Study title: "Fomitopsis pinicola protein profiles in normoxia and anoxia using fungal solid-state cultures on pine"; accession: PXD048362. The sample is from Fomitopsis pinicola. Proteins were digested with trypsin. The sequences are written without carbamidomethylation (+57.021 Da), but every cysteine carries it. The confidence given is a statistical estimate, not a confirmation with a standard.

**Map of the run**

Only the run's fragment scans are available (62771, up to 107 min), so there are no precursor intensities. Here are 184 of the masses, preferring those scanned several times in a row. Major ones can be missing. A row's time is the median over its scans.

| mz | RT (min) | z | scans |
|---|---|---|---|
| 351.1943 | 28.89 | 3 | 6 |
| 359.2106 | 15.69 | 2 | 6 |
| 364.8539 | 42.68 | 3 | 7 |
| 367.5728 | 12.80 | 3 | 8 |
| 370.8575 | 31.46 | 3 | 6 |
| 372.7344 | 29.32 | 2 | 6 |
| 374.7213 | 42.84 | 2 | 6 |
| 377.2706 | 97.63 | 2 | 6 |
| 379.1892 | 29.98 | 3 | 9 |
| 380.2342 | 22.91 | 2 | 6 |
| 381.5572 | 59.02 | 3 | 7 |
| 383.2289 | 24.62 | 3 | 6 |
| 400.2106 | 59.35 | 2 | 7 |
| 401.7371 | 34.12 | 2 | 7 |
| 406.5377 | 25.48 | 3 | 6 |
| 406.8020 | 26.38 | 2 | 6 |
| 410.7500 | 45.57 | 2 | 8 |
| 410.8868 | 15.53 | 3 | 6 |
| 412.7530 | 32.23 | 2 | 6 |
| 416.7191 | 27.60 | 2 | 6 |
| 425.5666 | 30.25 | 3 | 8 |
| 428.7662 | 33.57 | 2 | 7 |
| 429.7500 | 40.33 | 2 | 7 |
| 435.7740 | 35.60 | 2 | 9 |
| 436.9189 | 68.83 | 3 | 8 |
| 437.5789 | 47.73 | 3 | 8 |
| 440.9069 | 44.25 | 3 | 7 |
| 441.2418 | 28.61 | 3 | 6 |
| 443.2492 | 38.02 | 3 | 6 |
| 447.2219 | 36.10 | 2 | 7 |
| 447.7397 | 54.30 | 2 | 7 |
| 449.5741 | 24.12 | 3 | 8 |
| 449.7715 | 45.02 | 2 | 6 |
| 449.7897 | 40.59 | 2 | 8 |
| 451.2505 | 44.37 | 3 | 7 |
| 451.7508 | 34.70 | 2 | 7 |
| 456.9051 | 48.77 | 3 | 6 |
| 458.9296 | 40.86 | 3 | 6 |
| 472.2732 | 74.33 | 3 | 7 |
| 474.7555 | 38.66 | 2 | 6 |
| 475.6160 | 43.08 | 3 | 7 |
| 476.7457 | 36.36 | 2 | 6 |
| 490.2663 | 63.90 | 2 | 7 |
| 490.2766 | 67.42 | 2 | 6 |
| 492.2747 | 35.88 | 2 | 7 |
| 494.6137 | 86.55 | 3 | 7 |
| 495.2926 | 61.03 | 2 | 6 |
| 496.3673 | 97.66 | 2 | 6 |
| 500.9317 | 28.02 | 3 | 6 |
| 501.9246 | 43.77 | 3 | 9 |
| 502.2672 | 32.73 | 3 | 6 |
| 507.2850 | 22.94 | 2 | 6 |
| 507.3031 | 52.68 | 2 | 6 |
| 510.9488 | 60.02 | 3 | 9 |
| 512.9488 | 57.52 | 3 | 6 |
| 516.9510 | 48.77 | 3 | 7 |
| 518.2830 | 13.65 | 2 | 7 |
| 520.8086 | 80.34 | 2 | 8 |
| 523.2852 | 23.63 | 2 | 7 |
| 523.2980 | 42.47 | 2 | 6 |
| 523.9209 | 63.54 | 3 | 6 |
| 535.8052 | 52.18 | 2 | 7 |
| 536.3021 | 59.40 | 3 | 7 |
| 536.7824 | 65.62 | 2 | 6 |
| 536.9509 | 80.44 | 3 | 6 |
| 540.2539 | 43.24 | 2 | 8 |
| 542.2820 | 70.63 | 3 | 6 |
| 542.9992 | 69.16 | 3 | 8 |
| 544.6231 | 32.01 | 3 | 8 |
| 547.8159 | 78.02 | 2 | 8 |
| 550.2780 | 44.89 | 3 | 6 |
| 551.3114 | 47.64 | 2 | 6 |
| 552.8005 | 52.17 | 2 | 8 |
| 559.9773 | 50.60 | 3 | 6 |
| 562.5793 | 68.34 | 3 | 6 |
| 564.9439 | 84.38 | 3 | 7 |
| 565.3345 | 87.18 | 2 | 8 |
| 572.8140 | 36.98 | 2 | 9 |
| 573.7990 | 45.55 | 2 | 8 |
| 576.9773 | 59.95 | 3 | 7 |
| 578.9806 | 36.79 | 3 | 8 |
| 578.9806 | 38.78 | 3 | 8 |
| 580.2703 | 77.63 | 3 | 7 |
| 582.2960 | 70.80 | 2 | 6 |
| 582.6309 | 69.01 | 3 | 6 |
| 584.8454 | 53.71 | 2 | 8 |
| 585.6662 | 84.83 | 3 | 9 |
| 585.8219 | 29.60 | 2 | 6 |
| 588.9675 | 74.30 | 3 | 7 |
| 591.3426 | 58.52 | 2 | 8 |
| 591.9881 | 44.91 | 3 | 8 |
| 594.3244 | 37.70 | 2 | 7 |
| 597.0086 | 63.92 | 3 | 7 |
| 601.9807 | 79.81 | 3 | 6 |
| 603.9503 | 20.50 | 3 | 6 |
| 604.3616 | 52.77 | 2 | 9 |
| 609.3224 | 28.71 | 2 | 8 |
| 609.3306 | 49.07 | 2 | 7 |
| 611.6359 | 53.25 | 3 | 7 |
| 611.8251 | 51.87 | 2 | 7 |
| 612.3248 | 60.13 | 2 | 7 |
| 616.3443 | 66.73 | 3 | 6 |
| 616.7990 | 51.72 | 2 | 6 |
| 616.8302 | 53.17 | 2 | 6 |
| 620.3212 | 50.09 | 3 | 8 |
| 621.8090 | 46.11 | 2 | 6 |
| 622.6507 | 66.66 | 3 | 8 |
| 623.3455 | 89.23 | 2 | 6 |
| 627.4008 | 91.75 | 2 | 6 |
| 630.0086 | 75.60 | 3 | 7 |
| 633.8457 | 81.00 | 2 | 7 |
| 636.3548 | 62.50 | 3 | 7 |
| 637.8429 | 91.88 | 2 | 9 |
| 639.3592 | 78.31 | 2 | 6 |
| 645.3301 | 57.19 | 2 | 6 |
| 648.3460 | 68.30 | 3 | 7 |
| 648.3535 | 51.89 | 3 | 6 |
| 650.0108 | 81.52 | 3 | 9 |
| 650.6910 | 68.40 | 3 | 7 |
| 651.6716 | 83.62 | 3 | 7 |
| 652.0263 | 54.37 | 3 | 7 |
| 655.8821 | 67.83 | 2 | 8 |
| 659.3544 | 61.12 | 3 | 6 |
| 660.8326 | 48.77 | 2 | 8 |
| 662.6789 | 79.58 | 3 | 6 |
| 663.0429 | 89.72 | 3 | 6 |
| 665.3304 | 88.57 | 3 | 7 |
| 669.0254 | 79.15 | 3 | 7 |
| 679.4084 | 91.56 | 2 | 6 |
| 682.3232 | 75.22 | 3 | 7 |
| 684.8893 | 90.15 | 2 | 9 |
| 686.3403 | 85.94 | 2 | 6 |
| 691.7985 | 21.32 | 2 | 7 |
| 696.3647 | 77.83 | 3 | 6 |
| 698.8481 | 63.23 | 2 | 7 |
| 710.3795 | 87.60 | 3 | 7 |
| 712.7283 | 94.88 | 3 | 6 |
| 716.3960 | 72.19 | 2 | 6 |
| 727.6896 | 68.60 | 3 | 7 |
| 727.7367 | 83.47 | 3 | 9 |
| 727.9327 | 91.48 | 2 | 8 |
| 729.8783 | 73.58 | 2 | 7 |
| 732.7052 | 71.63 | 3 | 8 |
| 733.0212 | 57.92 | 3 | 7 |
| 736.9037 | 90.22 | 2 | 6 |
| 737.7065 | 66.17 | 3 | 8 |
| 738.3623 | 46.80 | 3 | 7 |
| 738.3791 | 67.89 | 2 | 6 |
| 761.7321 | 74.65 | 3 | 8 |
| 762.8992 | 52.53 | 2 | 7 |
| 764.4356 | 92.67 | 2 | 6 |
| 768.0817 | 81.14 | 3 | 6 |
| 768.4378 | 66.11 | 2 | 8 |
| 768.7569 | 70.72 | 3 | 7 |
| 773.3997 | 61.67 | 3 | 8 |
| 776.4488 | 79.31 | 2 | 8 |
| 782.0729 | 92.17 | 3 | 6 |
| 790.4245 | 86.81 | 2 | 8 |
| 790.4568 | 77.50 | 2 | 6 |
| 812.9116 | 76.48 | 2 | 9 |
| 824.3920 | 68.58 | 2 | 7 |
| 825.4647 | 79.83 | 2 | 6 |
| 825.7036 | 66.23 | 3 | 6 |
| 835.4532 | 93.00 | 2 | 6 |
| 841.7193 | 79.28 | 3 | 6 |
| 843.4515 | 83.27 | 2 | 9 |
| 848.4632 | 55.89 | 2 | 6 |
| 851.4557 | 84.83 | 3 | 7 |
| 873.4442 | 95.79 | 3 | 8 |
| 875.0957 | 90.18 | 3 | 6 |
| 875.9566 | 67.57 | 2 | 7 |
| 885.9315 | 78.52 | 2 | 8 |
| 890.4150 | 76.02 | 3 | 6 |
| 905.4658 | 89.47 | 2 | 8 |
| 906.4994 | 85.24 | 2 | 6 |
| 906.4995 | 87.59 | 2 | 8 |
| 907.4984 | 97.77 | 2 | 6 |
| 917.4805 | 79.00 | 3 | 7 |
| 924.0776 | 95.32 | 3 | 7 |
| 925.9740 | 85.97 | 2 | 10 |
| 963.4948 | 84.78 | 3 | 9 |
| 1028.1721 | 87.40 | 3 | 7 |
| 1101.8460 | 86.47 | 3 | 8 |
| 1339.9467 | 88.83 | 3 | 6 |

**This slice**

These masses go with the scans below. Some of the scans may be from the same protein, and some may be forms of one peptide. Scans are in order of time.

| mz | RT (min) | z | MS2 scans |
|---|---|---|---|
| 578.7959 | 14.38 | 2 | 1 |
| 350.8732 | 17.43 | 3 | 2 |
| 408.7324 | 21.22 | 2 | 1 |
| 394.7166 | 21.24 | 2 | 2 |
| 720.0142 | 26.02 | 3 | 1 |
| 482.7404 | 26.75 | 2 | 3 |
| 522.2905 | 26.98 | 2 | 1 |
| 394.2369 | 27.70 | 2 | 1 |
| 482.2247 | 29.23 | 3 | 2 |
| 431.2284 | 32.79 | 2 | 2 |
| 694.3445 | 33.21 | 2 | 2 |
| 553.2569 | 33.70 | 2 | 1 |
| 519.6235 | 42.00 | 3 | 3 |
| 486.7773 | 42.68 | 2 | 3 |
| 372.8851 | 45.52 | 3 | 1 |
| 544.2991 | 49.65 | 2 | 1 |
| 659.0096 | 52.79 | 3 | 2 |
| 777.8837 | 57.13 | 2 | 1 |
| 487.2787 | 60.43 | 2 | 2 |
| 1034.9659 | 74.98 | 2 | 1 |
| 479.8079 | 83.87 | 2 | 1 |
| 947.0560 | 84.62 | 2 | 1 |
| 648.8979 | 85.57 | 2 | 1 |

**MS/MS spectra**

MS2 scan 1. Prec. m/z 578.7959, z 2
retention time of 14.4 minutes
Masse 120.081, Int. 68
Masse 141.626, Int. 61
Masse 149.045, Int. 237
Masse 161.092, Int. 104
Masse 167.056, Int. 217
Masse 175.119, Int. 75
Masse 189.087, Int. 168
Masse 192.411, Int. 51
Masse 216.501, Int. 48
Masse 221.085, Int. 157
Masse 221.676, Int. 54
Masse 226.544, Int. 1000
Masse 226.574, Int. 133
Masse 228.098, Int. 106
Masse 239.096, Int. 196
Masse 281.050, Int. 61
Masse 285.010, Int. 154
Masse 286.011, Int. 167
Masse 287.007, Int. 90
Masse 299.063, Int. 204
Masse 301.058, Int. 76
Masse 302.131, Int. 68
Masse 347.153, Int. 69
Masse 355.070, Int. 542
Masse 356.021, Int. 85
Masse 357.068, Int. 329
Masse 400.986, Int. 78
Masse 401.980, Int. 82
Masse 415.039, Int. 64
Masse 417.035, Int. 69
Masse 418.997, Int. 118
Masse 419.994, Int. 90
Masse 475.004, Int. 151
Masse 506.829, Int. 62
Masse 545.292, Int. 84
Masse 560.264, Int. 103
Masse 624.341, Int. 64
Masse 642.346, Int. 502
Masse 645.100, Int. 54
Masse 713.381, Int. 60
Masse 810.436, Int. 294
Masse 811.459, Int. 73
Leading candidate: STGTPAPPATEK - 90%
Ions assigned: 545.292 = y5; 642.346 = y6; 713.381 = y7; 810.436 = y8; 189.087 = b2; 347.153 = b4; 624.341 = y6-H2O; 228.098 = b3-H2O; 161.092 = a2

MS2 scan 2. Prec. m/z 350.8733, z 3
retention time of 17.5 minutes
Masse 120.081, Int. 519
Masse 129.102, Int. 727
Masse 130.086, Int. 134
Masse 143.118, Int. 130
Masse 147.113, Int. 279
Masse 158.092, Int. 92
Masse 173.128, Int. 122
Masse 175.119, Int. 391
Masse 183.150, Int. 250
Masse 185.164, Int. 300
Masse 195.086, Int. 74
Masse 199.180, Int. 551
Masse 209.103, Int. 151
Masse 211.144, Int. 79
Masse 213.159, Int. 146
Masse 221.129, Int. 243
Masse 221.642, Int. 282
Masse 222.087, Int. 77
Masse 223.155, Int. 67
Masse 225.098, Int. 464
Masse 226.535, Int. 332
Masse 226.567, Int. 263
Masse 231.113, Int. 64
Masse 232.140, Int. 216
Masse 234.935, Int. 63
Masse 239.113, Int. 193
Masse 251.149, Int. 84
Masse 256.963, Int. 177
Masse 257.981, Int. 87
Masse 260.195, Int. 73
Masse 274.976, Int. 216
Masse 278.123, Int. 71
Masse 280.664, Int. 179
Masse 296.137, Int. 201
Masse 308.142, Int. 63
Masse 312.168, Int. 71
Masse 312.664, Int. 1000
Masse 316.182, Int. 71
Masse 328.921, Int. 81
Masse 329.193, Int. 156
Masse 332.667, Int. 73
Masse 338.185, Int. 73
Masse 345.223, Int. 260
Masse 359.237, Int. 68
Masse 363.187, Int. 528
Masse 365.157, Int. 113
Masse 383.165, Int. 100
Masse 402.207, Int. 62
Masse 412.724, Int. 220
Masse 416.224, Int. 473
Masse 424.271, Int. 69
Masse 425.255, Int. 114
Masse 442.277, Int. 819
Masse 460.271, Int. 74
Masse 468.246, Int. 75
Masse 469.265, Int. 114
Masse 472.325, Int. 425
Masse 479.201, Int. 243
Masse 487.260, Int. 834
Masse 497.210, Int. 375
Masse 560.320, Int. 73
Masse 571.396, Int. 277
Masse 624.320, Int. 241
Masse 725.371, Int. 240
Leading candidate: LLVTHASPGR - 99%
Ions assigned: 175.119 = y1; 232.140 = y2; 329.193 = y3; 416.224 = y4; 487.260 = y5; 624.320 = y6; 312.664 = y6²⁺; 725.371 = y7; 363.187 = y7²⁺; 412.724 = y8²⁺; 469.265 = y9²⁺; 158.092 = y1-NH3; 312.168 = y3-NH3; 199.180 = a2; 278.123 = int. HAS-H2O; 296.137 = int. HAS; 338.185 = int. VTH

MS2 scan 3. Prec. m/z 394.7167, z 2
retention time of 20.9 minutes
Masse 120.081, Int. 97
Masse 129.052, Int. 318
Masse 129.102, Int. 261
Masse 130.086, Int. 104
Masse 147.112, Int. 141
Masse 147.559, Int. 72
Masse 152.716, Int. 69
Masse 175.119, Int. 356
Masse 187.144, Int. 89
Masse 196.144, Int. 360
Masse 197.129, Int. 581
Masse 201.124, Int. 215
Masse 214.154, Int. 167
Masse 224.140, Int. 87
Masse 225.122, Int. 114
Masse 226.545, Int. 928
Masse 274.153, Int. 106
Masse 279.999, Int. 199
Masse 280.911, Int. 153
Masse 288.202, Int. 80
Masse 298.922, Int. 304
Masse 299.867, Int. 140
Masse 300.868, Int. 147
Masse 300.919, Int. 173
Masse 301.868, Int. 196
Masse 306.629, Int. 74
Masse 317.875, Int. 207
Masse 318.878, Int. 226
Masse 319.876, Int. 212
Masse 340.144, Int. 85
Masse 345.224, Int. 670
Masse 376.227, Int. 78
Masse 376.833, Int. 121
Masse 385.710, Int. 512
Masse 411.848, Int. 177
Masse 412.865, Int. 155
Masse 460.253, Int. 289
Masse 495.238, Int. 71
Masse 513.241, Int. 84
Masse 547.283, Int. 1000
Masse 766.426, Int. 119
Leading candidate: QLSDGLR - 90%
Ions assigned: 175.119 = y1; 288.202 = y2; 345.224 = y3; 460.253 = y4; 547.283 = y5; 224.140 = b2-H2O; 225.122 = b2-NH3; 214.154 = a2; 385.710 = p-H2O²⁺

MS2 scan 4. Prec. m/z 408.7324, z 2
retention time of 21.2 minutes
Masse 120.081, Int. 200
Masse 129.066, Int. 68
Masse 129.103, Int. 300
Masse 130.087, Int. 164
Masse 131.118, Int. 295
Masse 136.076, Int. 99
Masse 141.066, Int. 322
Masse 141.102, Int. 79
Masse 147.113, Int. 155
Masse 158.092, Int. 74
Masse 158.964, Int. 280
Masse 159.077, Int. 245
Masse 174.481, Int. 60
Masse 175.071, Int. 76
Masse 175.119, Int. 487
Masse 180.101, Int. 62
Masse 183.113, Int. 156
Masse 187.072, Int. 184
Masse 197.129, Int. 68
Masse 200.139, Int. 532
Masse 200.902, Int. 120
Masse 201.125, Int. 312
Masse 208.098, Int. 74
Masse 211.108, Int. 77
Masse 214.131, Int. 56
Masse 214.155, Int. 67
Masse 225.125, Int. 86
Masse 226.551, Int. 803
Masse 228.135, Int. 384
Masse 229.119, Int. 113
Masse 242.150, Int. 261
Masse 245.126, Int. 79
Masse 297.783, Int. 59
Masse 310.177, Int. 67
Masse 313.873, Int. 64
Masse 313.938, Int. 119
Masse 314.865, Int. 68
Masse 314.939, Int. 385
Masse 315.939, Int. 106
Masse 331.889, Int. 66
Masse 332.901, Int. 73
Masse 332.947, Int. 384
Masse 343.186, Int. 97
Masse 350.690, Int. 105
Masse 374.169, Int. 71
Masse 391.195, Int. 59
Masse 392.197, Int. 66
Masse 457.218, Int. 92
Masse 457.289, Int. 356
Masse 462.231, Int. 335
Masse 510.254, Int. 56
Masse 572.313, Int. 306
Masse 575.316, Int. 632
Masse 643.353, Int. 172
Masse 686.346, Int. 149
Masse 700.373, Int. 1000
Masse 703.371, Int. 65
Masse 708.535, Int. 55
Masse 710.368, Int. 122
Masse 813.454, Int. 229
Leading candidate: LQIATDR - 85%
Ions assigned: 175.119 = y1; 391.195 = y3; 462.231 = y4; 575.316 = y5; 703.371 = y6; 242.150 = b2; 158.092 = y1-NH3; 374.169 = y3-NH3; 686.346 = y6-NH3; 343.186 = y6-H2O²⁺; 225.125 = b2-NH3; 214.155 = a2

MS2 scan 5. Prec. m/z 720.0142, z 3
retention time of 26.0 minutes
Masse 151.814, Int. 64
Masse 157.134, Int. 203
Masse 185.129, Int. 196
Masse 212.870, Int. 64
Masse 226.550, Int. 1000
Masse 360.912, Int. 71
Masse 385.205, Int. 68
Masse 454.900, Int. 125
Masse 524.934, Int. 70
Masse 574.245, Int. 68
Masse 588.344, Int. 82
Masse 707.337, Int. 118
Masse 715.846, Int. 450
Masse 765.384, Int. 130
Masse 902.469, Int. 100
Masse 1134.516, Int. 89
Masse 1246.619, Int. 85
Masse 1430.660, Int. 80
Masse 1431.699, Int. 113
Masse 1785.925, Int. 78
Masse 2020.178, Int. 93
Leading candidate: ALEEDAVPSNTEGDAATSKPR - 90%
Ions assigned: 588.344 = y5; 902.469 = y9; 1246.619 = y12; 715.846 = y14²⁺; 765.384 = y15²⁺; 185.129 = b2; 707.337 = y14-NH3²⁺; 157.134 = a2

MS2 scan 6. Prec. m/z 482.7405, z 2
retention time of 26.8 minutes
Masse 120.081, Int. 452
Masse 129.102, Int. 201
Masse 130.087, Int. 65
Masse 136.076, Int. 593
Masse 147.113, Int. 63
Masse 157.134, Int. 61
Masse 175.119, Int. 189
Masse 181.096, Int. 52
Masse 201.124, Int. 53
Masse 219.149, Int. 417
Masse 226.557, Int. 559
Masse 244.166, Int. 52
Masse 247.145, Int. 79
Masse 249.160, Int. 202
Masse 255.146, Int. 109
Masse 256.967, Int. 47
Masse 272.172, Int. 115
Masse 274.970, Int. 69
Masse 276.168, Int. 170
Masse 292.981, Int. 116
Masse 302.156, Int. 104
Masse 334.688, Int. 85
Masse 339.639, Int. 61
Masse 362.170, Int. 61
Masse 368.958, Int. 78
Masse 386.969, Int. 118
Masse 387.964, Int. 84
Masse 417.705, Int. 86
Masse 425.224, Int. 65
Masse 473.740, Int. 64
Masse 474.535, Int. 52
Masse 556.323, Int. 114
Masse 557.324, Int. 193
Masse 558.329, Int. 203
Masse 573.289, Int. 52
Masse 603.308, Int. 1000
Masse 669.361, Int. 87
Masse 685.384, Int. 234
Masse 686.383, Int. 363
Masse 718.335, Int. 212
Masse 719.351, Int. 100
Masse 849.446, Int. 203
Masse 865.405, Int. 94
Leading candidate: VFDPTETR - 99%
Ions assigned: 175.119 = y1; 276.168 = y2; 603.308 = y5; 302.156 = y5²⁺; 718.335 = y6; 865.405 = y7; 247.145 = b2; 362.170 = b3; 219.149 = a2; 473.740 = p-H2O²⁺; 120.081 = imm. F

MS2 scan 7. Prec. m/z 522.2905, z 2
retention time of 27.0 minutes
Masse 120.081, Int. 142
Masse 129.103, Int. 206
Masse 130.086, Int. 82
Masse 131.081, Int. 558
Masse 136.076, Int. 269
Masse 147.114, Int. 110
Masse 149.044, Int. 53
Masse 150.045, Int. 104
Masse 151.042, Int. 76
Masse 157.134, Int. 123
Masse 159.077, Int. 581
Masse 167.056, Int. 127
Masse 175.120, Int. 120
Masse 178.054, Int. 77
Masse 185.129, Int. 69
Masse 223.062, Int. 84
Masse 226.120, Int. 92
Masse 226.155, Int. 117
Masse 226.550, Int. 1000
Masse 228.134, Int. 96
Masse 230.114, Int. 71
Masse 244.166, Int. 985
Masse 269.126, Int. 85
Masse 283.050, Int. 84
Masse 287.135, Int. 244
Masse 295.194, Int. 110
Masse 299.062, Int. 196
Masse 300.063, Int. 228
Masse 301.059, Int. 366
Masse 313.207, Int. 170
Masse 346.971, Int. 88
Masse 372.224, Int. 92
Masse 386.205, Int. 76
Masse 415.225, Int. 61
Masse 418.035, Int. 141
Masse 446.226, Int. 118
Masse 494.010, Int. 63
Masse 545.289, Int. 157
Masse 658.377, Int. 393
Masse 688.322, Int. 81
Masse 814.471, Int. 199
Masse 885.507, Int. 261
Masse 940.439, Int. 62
Leading candidate: SAAGVLVSDPK - 99%
Ions assigned: 147.114 = y1; 244.166 = y2; 446.226 = y4; 545.289 = y5; 658.377 = y6; 814.471 = y8; 885.507 = y9; 159.077 = b2; 230.114 = b3; 287.135 = b4; 386.205 = b5; 129.103 = y1-H2O; 130.086 = y1-NH3; 226.155 = y2-H2O; 269.126 = b4-H2O; 131.081 = a2; 228.134 = int. AGV

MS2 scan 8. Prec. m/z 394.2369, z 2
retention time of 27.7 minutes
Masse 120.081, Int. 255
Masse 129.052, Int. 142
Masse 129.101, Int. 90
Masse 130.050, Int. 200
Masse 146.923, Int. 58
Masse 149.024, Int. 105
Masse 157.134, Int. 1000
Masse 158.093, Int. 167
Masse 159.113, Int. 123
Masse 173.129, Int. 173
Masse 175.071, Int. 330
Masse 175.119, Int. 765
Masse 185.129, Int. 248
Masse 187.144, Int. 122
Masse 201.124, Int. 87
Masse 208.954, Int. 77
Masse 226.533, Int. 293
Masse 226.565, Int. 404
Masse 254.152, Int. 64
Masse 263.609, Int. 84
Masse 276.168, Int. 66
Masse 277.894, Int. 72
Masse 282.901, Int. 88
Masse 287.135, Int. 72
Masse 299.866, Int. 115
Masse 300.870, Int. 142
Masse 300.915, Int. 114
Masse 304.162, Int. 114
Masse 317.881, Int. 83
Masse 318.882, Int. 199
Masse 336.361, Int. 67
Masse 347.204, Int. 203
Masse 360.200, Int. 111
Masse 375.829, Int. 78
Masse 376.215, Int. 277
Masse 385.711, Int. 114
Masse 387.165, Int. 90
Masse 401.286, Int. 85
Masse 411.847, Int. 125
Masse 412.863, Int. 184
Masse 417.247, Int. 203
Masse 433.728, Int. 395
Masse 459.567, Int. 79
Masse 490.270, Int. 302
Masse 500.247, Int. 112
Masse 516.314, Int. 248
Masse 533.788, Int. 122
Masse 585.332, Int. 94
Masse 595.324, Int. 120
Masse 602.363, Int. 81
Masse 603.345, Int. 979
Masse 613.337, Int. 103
Leading candidate: ALSVIER - 90%
Ions assigned: 175.119 = y1; 304.162 = y2; 417.247 = y3; 516.314 = y4; 603.345 = y5; 185.129 = b2; 158.093 = y1-NH3; 287.135 = y2-NH3; 585.332 = y5-H2O; 254.152 = b3-H2O; 157.134 = a2

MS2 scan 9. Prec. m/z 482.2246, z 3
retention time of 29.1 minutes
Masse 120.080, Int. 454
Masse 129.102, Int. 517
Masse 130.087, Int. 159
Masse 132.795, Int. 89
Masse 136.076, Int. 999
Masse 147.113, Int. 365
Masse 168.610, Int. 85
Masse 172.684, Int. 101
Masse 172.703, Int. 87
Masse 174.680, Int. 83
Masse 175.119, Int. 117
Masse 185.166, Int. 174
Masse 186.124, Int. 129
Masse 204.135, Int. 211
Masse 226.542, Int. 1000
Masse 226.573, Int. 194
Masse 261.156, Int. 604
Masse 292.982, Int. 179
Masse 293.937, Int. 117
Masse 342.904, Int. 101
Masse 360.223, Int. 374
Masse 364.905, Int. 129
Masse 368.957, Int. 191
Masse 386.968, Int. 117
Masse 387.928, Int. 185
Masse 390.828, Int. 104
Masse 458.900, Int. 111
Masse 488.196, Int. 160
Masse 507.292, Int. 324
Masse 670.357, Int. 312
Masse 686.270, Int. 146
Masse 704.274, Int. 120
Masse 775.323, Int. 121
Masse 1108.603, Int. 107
Leading candidate: KDEDESAYFVGGK - 99%
Ions assigned: 147.113 = y1; 204.135 = y2; 261.156 = y3; 360.223 = y4; 507.292 = y5; 670.357 = y6; 488.196 = b4; 704.274 = b6; 129.102 = y1-H2O; 130.087 = y1-NH3; 186.124 = y2-H2O; 686.270 = b6-H2O; 120.080 = imm. F; 136.076 = imm. Y

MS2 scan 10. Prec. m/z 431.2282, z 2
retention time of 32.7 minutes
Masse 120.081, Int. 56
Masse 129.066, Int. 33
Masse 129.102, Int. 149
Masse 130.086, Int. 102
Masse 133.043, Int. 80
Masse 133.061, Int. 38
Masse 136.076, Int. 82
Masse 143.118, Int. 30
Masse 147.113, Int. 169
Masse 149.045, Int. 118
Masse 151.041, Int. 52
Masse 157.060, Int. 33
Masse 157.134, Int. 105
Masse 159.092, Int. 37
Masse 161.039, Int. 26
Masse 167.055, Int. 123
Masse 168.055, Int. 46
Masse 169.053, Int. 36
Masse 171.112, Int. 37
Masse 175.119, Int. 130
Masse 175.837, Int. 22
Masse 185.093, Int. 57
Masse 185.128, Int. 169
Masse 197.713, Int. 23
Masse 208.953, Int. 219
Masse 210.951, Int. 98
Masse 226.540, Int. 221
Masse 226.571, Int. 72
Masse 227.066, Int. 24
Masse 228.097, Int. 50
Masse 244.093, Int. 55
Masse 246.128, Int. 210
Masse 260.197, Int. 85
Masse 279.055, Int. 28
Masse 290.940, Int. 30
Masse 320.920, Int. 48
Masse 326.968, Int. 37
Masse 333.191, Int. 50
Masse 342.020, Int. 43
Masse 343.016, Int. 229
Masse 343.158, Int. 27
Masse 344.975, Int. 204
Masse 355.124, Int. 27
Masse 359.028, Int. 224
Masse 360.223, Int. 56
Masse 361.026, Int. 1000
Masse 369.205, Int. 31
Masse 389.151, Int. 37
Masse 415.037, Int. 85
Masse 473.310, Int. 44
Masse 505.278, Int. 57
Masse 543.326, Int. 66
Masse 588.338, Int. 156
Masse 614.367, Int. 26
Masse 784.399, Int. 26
Leading candidate: CLDIGGVK - 98%
Ions assigned: 147.113 = y1; 360.223 = y4; 473.310 = y5; 588.338 = y6; 389.151 = b3; 129.102 = y1-H2O; 130.086 = y1-NH3; 133.043 = a1; 246.128 = a2

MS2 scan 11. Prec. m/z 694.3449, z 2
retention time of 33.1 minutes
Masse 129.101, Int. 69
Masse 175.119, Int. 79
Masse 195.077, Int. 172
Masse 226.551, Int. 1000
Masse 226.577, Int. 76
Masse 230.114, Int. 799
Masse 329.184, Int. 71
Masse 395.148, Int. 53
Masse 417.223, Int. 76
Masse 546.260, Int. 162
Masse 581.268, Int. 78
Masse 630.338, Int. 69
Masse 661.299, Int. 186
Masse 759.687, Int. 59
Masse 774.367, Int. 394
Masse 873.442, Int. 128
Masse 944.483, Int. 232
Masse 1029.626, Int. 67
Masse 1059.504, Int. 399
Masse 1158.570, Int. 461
Leading candidate: TQVDAVIDENQR - 99%
Ions assigned: 175.119 = y1; 417.223 = y3; 546.260 = y4; 661.299 = y5; 774.367 = y6; 873.442 = y7; 944.483 = y8; 1059.504 = y9; 1158.570 = y10; 230.114 = b2; 329.184 = b3

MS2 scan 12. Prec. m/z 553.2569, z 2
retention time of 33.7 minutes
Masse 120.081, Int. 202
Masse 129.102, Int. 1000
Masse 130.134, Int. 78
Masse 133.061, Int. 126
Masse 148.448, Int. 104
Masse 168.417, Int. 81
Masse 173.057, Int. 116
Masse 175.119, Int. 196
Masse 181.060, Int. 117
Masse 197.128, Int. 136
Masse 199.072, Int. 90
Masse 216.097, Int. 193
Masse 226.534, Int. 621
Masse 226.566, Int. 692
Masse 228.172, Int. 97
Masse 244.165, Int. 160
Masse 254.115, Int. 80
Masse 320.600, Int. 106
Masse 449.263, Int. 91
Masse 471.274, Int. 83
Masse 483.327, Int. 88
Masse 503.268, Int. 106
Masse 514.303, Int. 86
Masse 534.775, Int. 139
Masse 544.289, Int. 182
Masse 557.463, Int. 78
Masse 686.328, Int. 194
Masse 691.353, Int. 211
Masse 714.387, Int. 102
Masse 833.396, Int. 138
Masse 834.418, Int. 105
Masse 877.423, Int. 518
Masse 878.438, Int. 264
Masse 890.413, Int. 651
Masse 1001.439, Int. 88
Leading candidate: SQGFNYAYR - 99%
Ions assigned: 175.119 = y1; 686.328 = y5; 833.396 = y6; 890.413 = y7; 216.097 = b2; 1001.439 = y8-NH3; 199.072 = b2-NH3; 120.081 = imm. F

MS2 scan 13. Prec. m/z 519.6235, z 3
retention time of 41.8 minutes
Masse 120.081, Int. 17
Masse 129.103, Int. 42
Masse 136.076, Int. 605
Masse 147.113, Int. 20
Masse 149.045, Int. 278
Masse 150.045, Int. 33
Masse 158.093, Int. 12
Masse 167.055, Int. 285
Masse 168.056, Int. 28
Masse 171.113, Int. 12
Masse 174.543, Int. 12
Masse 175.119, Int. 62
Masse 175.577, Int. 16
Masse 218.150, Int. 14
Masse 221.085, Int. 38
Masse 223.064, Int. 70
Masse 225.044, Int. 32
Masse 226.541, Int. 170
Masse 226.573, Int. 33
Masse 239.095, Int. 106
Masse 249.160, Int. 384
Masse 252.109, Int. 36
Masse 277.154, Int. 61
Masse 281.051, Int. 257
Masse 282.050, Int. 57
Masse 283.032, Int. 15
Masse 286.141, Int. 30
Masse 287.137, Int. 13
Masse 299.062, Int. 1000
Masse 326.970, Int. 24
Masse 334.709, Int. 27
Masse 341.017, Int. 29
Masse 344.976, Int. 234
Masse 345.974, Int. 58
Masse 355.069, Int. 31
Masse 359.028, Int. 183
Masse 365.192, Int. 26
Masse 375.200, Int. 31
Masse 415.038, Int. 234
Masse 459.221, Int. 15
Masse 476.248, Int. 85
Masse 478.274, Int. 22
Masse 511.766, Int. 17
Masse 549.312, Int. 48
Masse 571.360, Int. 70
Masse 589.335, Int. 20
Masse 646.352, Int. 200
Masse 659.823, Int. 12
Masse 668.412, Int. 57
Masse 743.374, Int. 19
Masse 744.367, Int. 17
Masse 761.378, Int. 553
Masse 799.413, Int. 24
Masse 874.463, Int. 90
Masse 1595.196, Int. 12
Leading candidate: NHLLAPENPPSVIR - 90%
Ions assigned: 175.119 = y1; 571.360 = y5; 668.412 = y6; 334.709 = y6²⁺; 252.109 = b2; 365.192 = b3; 478.274 = b4; 549.312 = b5; 158.093 = y1-NH3
Probably co-isolated: YLDGLTAER, charge 2, m/z 519.27; its peaks: 277.154 = b2; 375.200 = y3; 476.248 = y4; 589.335 = y5; 646.352 = y6; 761.378 = y7; 874.463 = y8

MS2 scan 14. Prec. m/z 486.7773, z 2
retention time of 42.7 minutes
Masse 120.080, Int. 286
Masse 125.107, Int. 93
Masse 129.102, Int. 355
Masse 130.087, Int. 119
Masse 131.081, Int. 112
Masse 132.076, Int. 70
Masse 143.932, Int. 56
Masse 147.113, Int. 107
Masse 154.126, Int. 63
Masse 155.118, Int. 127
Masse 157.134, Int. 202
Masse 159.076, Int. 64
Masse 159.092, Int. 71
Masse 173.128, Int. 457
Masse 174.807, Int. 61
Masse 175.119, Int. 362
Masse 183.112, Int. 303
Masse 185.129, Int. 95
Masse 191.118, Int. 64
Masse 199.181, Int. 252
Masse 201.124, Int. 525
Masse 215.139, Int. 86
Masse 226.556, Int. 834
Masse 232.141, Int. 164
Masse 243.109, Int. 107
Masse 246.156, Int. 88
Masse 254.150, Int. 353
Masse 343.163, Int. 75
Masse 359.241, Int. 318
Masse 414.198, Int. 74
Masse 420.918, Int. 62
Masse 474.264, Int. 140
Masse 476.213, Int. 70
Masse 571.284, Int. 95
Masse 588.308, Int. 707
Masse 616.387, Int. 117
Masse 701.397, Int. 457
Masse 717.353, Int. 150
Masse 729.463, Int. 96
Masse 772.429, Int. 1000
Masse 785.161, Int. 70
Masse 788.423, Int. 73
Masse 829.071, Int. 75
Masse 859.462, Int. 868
Leading candidate: LSALNDLAR - 99%
Ions assigned: 175.119 = y1; 246.156 = y2; 359.241 = y3; 474.264 = y4; 588.308 = y5; 701.397 = y6; 772.429 = y7; 859.462 = y8; 201.124 = b2; 571.284 = y5-NH3; 183.112 = b2-H2O; 254.150 = b3-H2O; 173.128 = a2; 131.081 = int. SA-CO; 157.134 = int. AL-CO; 159.076 = int. SA; 185.129 = int. AL; 343.163 = int. LND; 414.198 = int. ALND

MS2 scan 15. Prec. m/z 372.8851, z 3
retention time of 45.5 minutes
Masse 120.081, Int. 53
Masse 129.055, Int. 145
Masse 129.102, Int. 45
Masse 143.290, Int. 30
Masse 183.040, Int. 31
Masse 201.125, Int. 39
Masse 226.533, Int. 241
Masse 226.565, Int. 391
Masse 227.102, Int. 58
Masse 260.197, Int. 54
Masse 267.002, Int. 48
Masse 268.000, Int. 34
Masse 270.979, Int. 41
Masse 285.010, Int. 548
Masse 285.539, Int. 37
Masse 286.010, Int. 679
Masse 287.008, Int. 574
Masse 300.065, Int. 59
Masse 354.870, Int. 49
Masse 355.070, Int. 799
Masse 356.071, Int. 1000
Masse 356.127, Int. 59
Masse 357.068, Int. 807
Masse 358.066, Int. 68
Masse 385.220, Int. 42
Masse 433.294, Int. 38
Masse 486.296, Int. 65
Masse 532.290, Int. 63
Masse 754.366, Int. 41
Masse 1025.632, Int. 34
Leading candidate: LRDFVPELK - 90%
Ions assigned: 260.197 = y2; 486.296 = y4; 385.220 = b3; 532.290 = b4; 129.102 = y1-H2O; 120.081 = imm. F

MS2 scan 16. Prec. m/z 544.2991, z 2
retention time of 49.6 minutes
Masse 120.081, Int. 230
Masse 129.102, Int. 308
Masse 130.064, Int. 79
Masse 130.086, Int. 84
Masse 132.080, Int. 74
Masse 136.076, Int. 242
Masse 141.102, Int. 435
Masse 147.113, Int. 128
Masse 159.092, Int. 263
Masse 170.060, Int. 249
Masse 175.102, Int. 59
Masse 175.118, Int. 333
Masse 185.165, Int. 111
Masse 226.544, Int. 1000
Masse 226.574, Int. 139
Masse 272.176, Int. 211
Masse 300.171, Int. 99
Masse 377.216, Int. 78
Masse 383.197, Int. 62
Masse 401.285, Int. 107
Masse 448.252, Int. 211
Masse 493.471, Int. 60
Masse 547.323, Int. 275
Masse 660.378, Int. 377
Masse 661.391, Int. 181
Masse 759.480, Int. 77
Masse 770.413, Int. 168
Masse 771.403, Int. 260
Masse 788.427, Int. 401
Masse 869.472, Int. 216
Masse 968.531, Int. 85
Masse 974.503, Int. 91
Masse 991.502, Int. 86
Leading candidate: IWQSGDIIR - 99%
Ions assigned: 175.118 = y1; 401.285 = y3; 788.427 = y7; 974.503 = y8; 300.171 = b2; 770.413 = y7-H2O; 771.403 = y7-NH3; 272.176 = a2; 159.092 = imm. W
Probably co-isolated: TSGLKPDAVVIVATTR, charge 3, m/z 543.32; its peaks: 377.216 = y3; 448.252 = y4; 547.323 = y5; 869.472 = b9

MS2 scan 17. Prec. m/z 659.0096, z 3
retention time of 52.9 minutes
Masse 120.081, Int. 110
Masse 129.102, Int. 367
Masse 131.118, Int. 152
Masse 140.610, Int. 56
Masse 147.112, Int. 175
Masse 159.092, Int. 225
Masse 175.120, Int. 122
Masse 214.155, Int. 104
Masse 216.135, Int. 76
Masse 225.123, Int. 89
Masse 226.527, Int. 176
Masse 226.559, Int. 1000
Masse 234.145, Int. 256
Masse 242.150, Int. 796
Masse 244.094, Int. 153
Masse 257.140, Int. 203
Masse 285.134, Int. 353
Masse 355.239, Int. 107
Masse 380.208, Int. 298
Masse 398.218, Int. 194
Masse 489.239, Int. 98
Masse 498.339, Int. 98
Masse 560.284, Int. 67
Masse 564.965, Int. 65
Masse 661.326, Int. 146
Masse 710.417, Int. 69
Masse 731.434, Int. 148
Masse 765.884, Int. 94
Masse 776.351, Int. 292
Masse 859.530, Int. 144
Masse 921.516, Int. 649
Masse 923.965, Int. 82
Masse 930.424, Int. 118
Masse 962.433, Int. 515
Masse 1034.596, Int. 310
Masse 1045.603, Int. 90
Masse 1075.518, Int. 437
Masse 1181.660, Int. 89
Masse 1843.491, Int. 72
Leading candidate: KANEGDDSIWKDAVLVSK - 90%
Ions assigned: 147.112 = y1; 234.145 = y2; 731.434 = y7; 859.530 = y8; 1045.603 = y9; 923.965 = y17²⁺; 930.424 = b9; 129.102 = y1-H2O; 216.135 = y2-H2O; 159.092 = imm. W
Probably co-isolated: LQLWDTAGQER, charge 2, m/z 658.83; its peaks: 175.120 = y1; 242.150 = b2; 489.239 = y4; 560.284 = y5; 661.326 = y6; 776.351 = y7; 962.433 = y8; 1075.518 = y9

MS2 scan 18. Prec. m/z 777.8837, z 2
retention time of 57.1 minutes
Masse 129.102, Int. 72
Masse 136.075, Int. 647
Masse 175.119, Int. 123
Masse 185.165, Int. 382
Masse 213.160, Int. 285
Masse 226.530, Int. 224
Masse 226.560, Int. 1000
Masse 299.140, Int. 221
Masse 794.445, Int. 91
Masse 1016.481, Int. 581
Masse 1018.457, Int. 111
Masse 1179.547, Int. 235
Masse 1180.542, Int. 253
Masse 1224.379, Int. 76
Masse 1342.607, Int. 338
Leading candidate: LVYYGGNYSTYVR - 90%
Ions assigned: 175.119 = y1; 1016.481 = y9; 1179.547 = y10; 1342.607 = y11; 213.160 = b2; 185.165 = a2; 136.075 = imm. Y; 1180.542 = y10 isotope

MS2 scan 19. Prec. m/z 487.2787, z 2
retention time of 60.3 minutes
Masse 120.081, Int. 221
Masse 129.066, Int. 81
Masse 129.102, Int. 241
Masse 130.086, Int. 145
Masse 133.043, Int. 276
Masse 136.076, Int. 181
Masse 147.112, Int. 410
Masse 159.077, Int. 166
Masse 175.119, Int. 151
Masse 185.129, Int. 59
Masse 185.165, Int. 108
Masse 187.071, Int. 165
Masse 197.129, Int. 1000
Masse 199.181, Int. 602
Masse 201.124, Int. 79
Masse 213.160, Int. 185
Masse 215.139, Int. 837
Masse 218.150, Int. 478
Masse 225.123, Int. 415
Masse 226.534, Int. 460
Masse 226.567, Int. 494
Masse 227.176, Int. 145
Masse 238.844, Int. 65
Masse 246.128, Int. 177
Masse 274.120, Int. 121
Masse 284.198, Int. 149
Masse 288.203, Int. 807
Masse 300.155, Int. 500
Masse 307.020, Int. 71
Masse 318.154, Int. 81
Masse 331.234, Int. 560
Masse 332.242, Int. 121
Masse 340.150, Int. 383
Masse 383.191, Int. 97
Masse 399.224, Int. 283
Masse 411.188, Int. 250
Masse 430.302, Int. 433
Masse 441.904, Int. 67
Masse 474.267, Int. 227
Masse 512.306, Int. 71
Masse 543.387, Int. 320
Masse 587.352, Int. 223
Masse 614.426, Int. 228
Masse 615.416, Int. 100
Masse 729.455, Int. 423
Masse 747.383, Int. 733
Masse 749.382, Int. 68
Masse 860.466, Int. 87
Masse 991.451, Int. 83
Leading candidate: LLCIADIR - 99%
Ions assigned: 175.119 = y1; 288.203 = y2; 474.267 = y4; 587.352 = y5; 747.383 = y6; 860.466 = y7; 227.176 = b2; 199.181 = a2; 300.155 = int. IAD; 133.043 = imm. C(cam)
Probably co-isolated: ELDALVIAK, charge 2, m/z 486.29; its peaks: 147.112 = y1; 218.150 = y2; 331.234 = y3; 430.302 = y4; 543.387 = y5; 614.426 = y6; 729.455 = y7

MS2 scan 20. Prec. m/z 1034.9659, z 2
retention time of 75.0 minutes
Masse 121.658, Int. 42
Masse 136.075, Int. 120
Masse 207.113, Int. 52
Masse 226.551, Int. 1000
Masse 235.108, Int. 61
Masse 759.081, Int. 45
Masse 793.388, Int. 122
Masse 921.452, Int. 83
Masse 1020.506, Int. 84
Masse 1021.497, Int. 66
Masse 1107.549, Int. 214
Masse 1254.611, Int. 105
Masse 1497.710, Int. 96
Leading candidate: YASSYNEFSVQGDFEGLR - 90%
Ions assigned: 793.388 = y7; 921.452 = y8; 1020.506 = y9; 1107.549 = y10; 1254.611 = y11; 1497.710 = y13; 235.108 = b2; 207.113 = a2; 136.075 = imm. Y

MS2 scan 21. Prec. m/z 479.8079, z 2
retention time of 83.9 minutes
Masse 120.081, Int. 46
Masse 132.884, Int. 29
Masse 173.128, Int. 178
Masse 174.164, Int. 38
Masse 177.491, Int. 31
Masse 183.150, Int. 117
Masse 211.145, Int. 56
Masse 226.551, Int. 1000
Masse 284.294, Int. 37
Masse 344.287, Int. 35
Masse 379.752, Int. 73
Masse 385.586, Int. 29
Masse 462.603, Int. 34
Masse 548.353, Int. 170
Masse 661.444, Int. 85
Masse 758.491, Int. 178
Leading candidate: SLPLLFIR - 90%
Ions assigned: 548.353 = y4; 661.444 = y5; 758.491 = y6; 379.752 = y6²⁺; 173.128 = a2; 120.081 = imm. F

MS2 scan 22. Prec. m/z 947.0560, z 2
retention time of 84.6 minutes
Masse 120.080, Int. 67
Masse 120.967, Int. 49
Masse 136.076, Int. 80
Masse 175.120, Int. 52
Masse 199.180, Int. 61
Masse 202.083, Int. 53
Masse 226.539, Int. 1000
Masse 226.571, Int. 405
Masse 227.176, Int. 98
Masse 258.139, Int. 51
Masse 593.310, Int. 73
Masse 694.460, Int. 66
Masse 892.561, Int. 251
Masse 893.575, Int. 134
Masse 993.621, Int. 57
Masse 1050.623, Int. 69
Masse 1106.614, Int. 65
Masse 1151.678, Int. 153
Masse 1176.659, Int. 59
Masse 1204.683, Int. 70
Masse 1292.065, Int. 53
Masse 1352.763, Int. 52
Leading candidate: IILSDSITGTPTPPLVIR - 90%
Ions assigned: 175.120 = y1; 694.460 = y6; 892.561 = y8; 993.621 = y9; 1050.623 = y10; 1151.678 = y11; 227.176 = b2; 199.180 = a2

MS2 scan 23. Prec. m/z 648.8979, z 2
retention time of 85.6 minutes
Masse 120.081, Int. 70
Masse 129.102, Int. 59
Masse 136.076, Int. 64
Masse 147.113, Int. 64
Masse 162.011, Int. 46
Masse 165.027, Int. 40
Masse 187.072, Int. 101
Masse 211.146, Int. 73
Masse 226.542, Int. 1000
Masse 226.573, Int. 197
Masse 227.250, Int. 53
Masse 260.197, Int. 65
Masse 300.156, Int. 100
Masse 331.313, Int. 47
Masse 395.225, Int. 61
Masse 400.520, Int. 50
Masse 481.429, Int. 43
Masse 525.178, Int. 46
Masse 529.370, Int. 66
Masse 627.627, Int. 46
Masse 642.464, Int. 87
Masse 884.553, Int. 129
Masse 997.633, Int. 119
Leading candidate: EGIINQLGLVLK - 99%
Ions assigned: 147.113 = y1; 260.197 = y2; 529.370 = y5; 642.464 = y6; 884.553 = y8; 997.633 = y9; 187.072 = b2; 300.156 = b3; 129.102 = y1-H2O; 395.225 = b4-H2O

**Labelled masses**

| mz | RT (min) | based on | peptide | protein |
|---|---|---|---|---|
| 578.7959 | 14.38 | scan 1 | STGTPAPPATEK | DUF2433 domain-containing protein (S8F289) |
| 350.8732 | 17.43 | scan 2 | LLVTHASPGR | DUF2433 domain-containing protein (S8F289) |
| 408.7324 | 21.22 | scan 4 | LQIATDR | ABC transporter domain-containing protein (S8FRF9) |
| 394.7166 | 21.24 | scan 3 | QLSDGLR | ABC transporter domain-containing protein (S8FRF9) |
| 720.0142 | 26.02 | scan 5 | ALEEDAVPSNTEGDAATSKPR | Beta-trefoil DNA-binding domain-containing protein (S8EFX7) |
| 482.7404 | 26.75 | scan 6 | VFDPTETR | DUF2433 domain-containing protein (S8F289) |
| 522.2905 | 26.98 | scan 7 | SAAGVLVSDPK | ABC transporter domain-containing protein (S8FRF9) |
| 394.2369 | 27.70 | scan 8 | ALSVIER | DUF2433 domain-containing protein (S8F289) |
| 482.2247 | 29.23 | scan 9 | KDEDESAYFVGGK | Hyaluronan/mRNA-binding protein domain-containing protein (S8EJ80) |
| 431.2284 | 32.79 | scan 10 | CLDIGGVK | DUF2433 domain-containing protein (S8F289) |
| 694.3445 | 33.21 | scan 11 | TQVDAVIDENQR | DUF2433 domain-containing protein (S8F289) |
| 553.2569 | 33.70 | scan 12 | SQGFNYAYR | DUF2433 domain-containing protein (S8F289) |
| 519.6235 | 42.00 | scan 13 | NHLLAPENPPSVIR | DUF2433 domain-containing protein (S8F289) |
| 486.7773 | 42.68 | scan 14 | LSALNDLAR | DUF2433 domain-containing protein (S8F289) |
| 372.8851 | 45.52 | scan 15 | LRDFVPELK | DUF2433 domain-containing protein (S8F289) |
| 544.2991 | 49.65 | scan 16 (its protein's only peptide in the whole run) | IWQSGDIIR | Major facilitator superfamily (MFS) profile domain-containing protein (S8FUE7) (rests on one peptide) |
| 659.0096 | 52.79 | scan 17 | KANEGDDSIWKDAVLVSK | Hyaluronan/mRNA-binding protein domain-containing protein (S8EJ80) |
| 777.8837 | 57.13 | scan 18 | LVYYGGNYSTYVR | ABC transporter domain-containing protein (S8FRF9) |
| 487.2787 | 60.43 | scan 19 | LLCIADIR | DUF2433 domain-containing protein (S8F289) |
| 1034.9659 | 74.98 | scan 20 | YASSYNEFSVQGDFEGLR | DUF2433 domain-containing protein (S8F289) |
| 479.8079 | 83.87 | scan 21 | SLPLLFIR | Beta-trefoil DNA-binding domain-containing protein (S8EFX7) |
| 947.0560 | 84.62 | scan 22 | IILSDSITGTPTPPLVIR | Beta-trefoil DNA-binding domain-containing protein (S8EFX7) |
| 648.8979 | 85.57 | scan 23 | EGIINQLGLVLK | DUF2433 domain-containing protein (S8F289) |

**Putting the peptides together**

- Scans 1, 2, 6, 8, 10, 11, 12, 13, 14, 15, 19, 20 and 23: 13 peptides of DUF2433 domain-containing protein (FOMPIDRAFT_1131613, S8F289, Fomitopsis schrenkii). These scans cover residues 40-47, 50-58, 103-116, 177-184, 233-262, 275-292, 311-322, 328-334, 386-394, 430-441 and 640-648 of its 713 residues.
- Scans 3, 4, 7 and 18: 4 peptides of ABC transporter domain-containing protein (FOMPIDRAFT_1049354, S8FRF9, Fomitopsis schrenkii). These scans cover residues 66-83, 307-319 and 523-529 of its 638 residues.
- Scans 5, 21 and 22: 3 peptides of Beta-trefoil DNA-binding domain-containing protein (FOMPIDRAFT_1141437, S8EFX7, Fomitopsis schrenkii). These scans cover residues 364-381, 625-645 and 655-662 of its 717 residues.
- Scans 9 and 17: 2 peptides of Hyaluronan/mRNA-binding protein domain-containing protein (FOMPIDRAFT_1021960, S8EJ80, Fomitopsis schrenkii). These scans cover residues 246-276 of its 363 residues.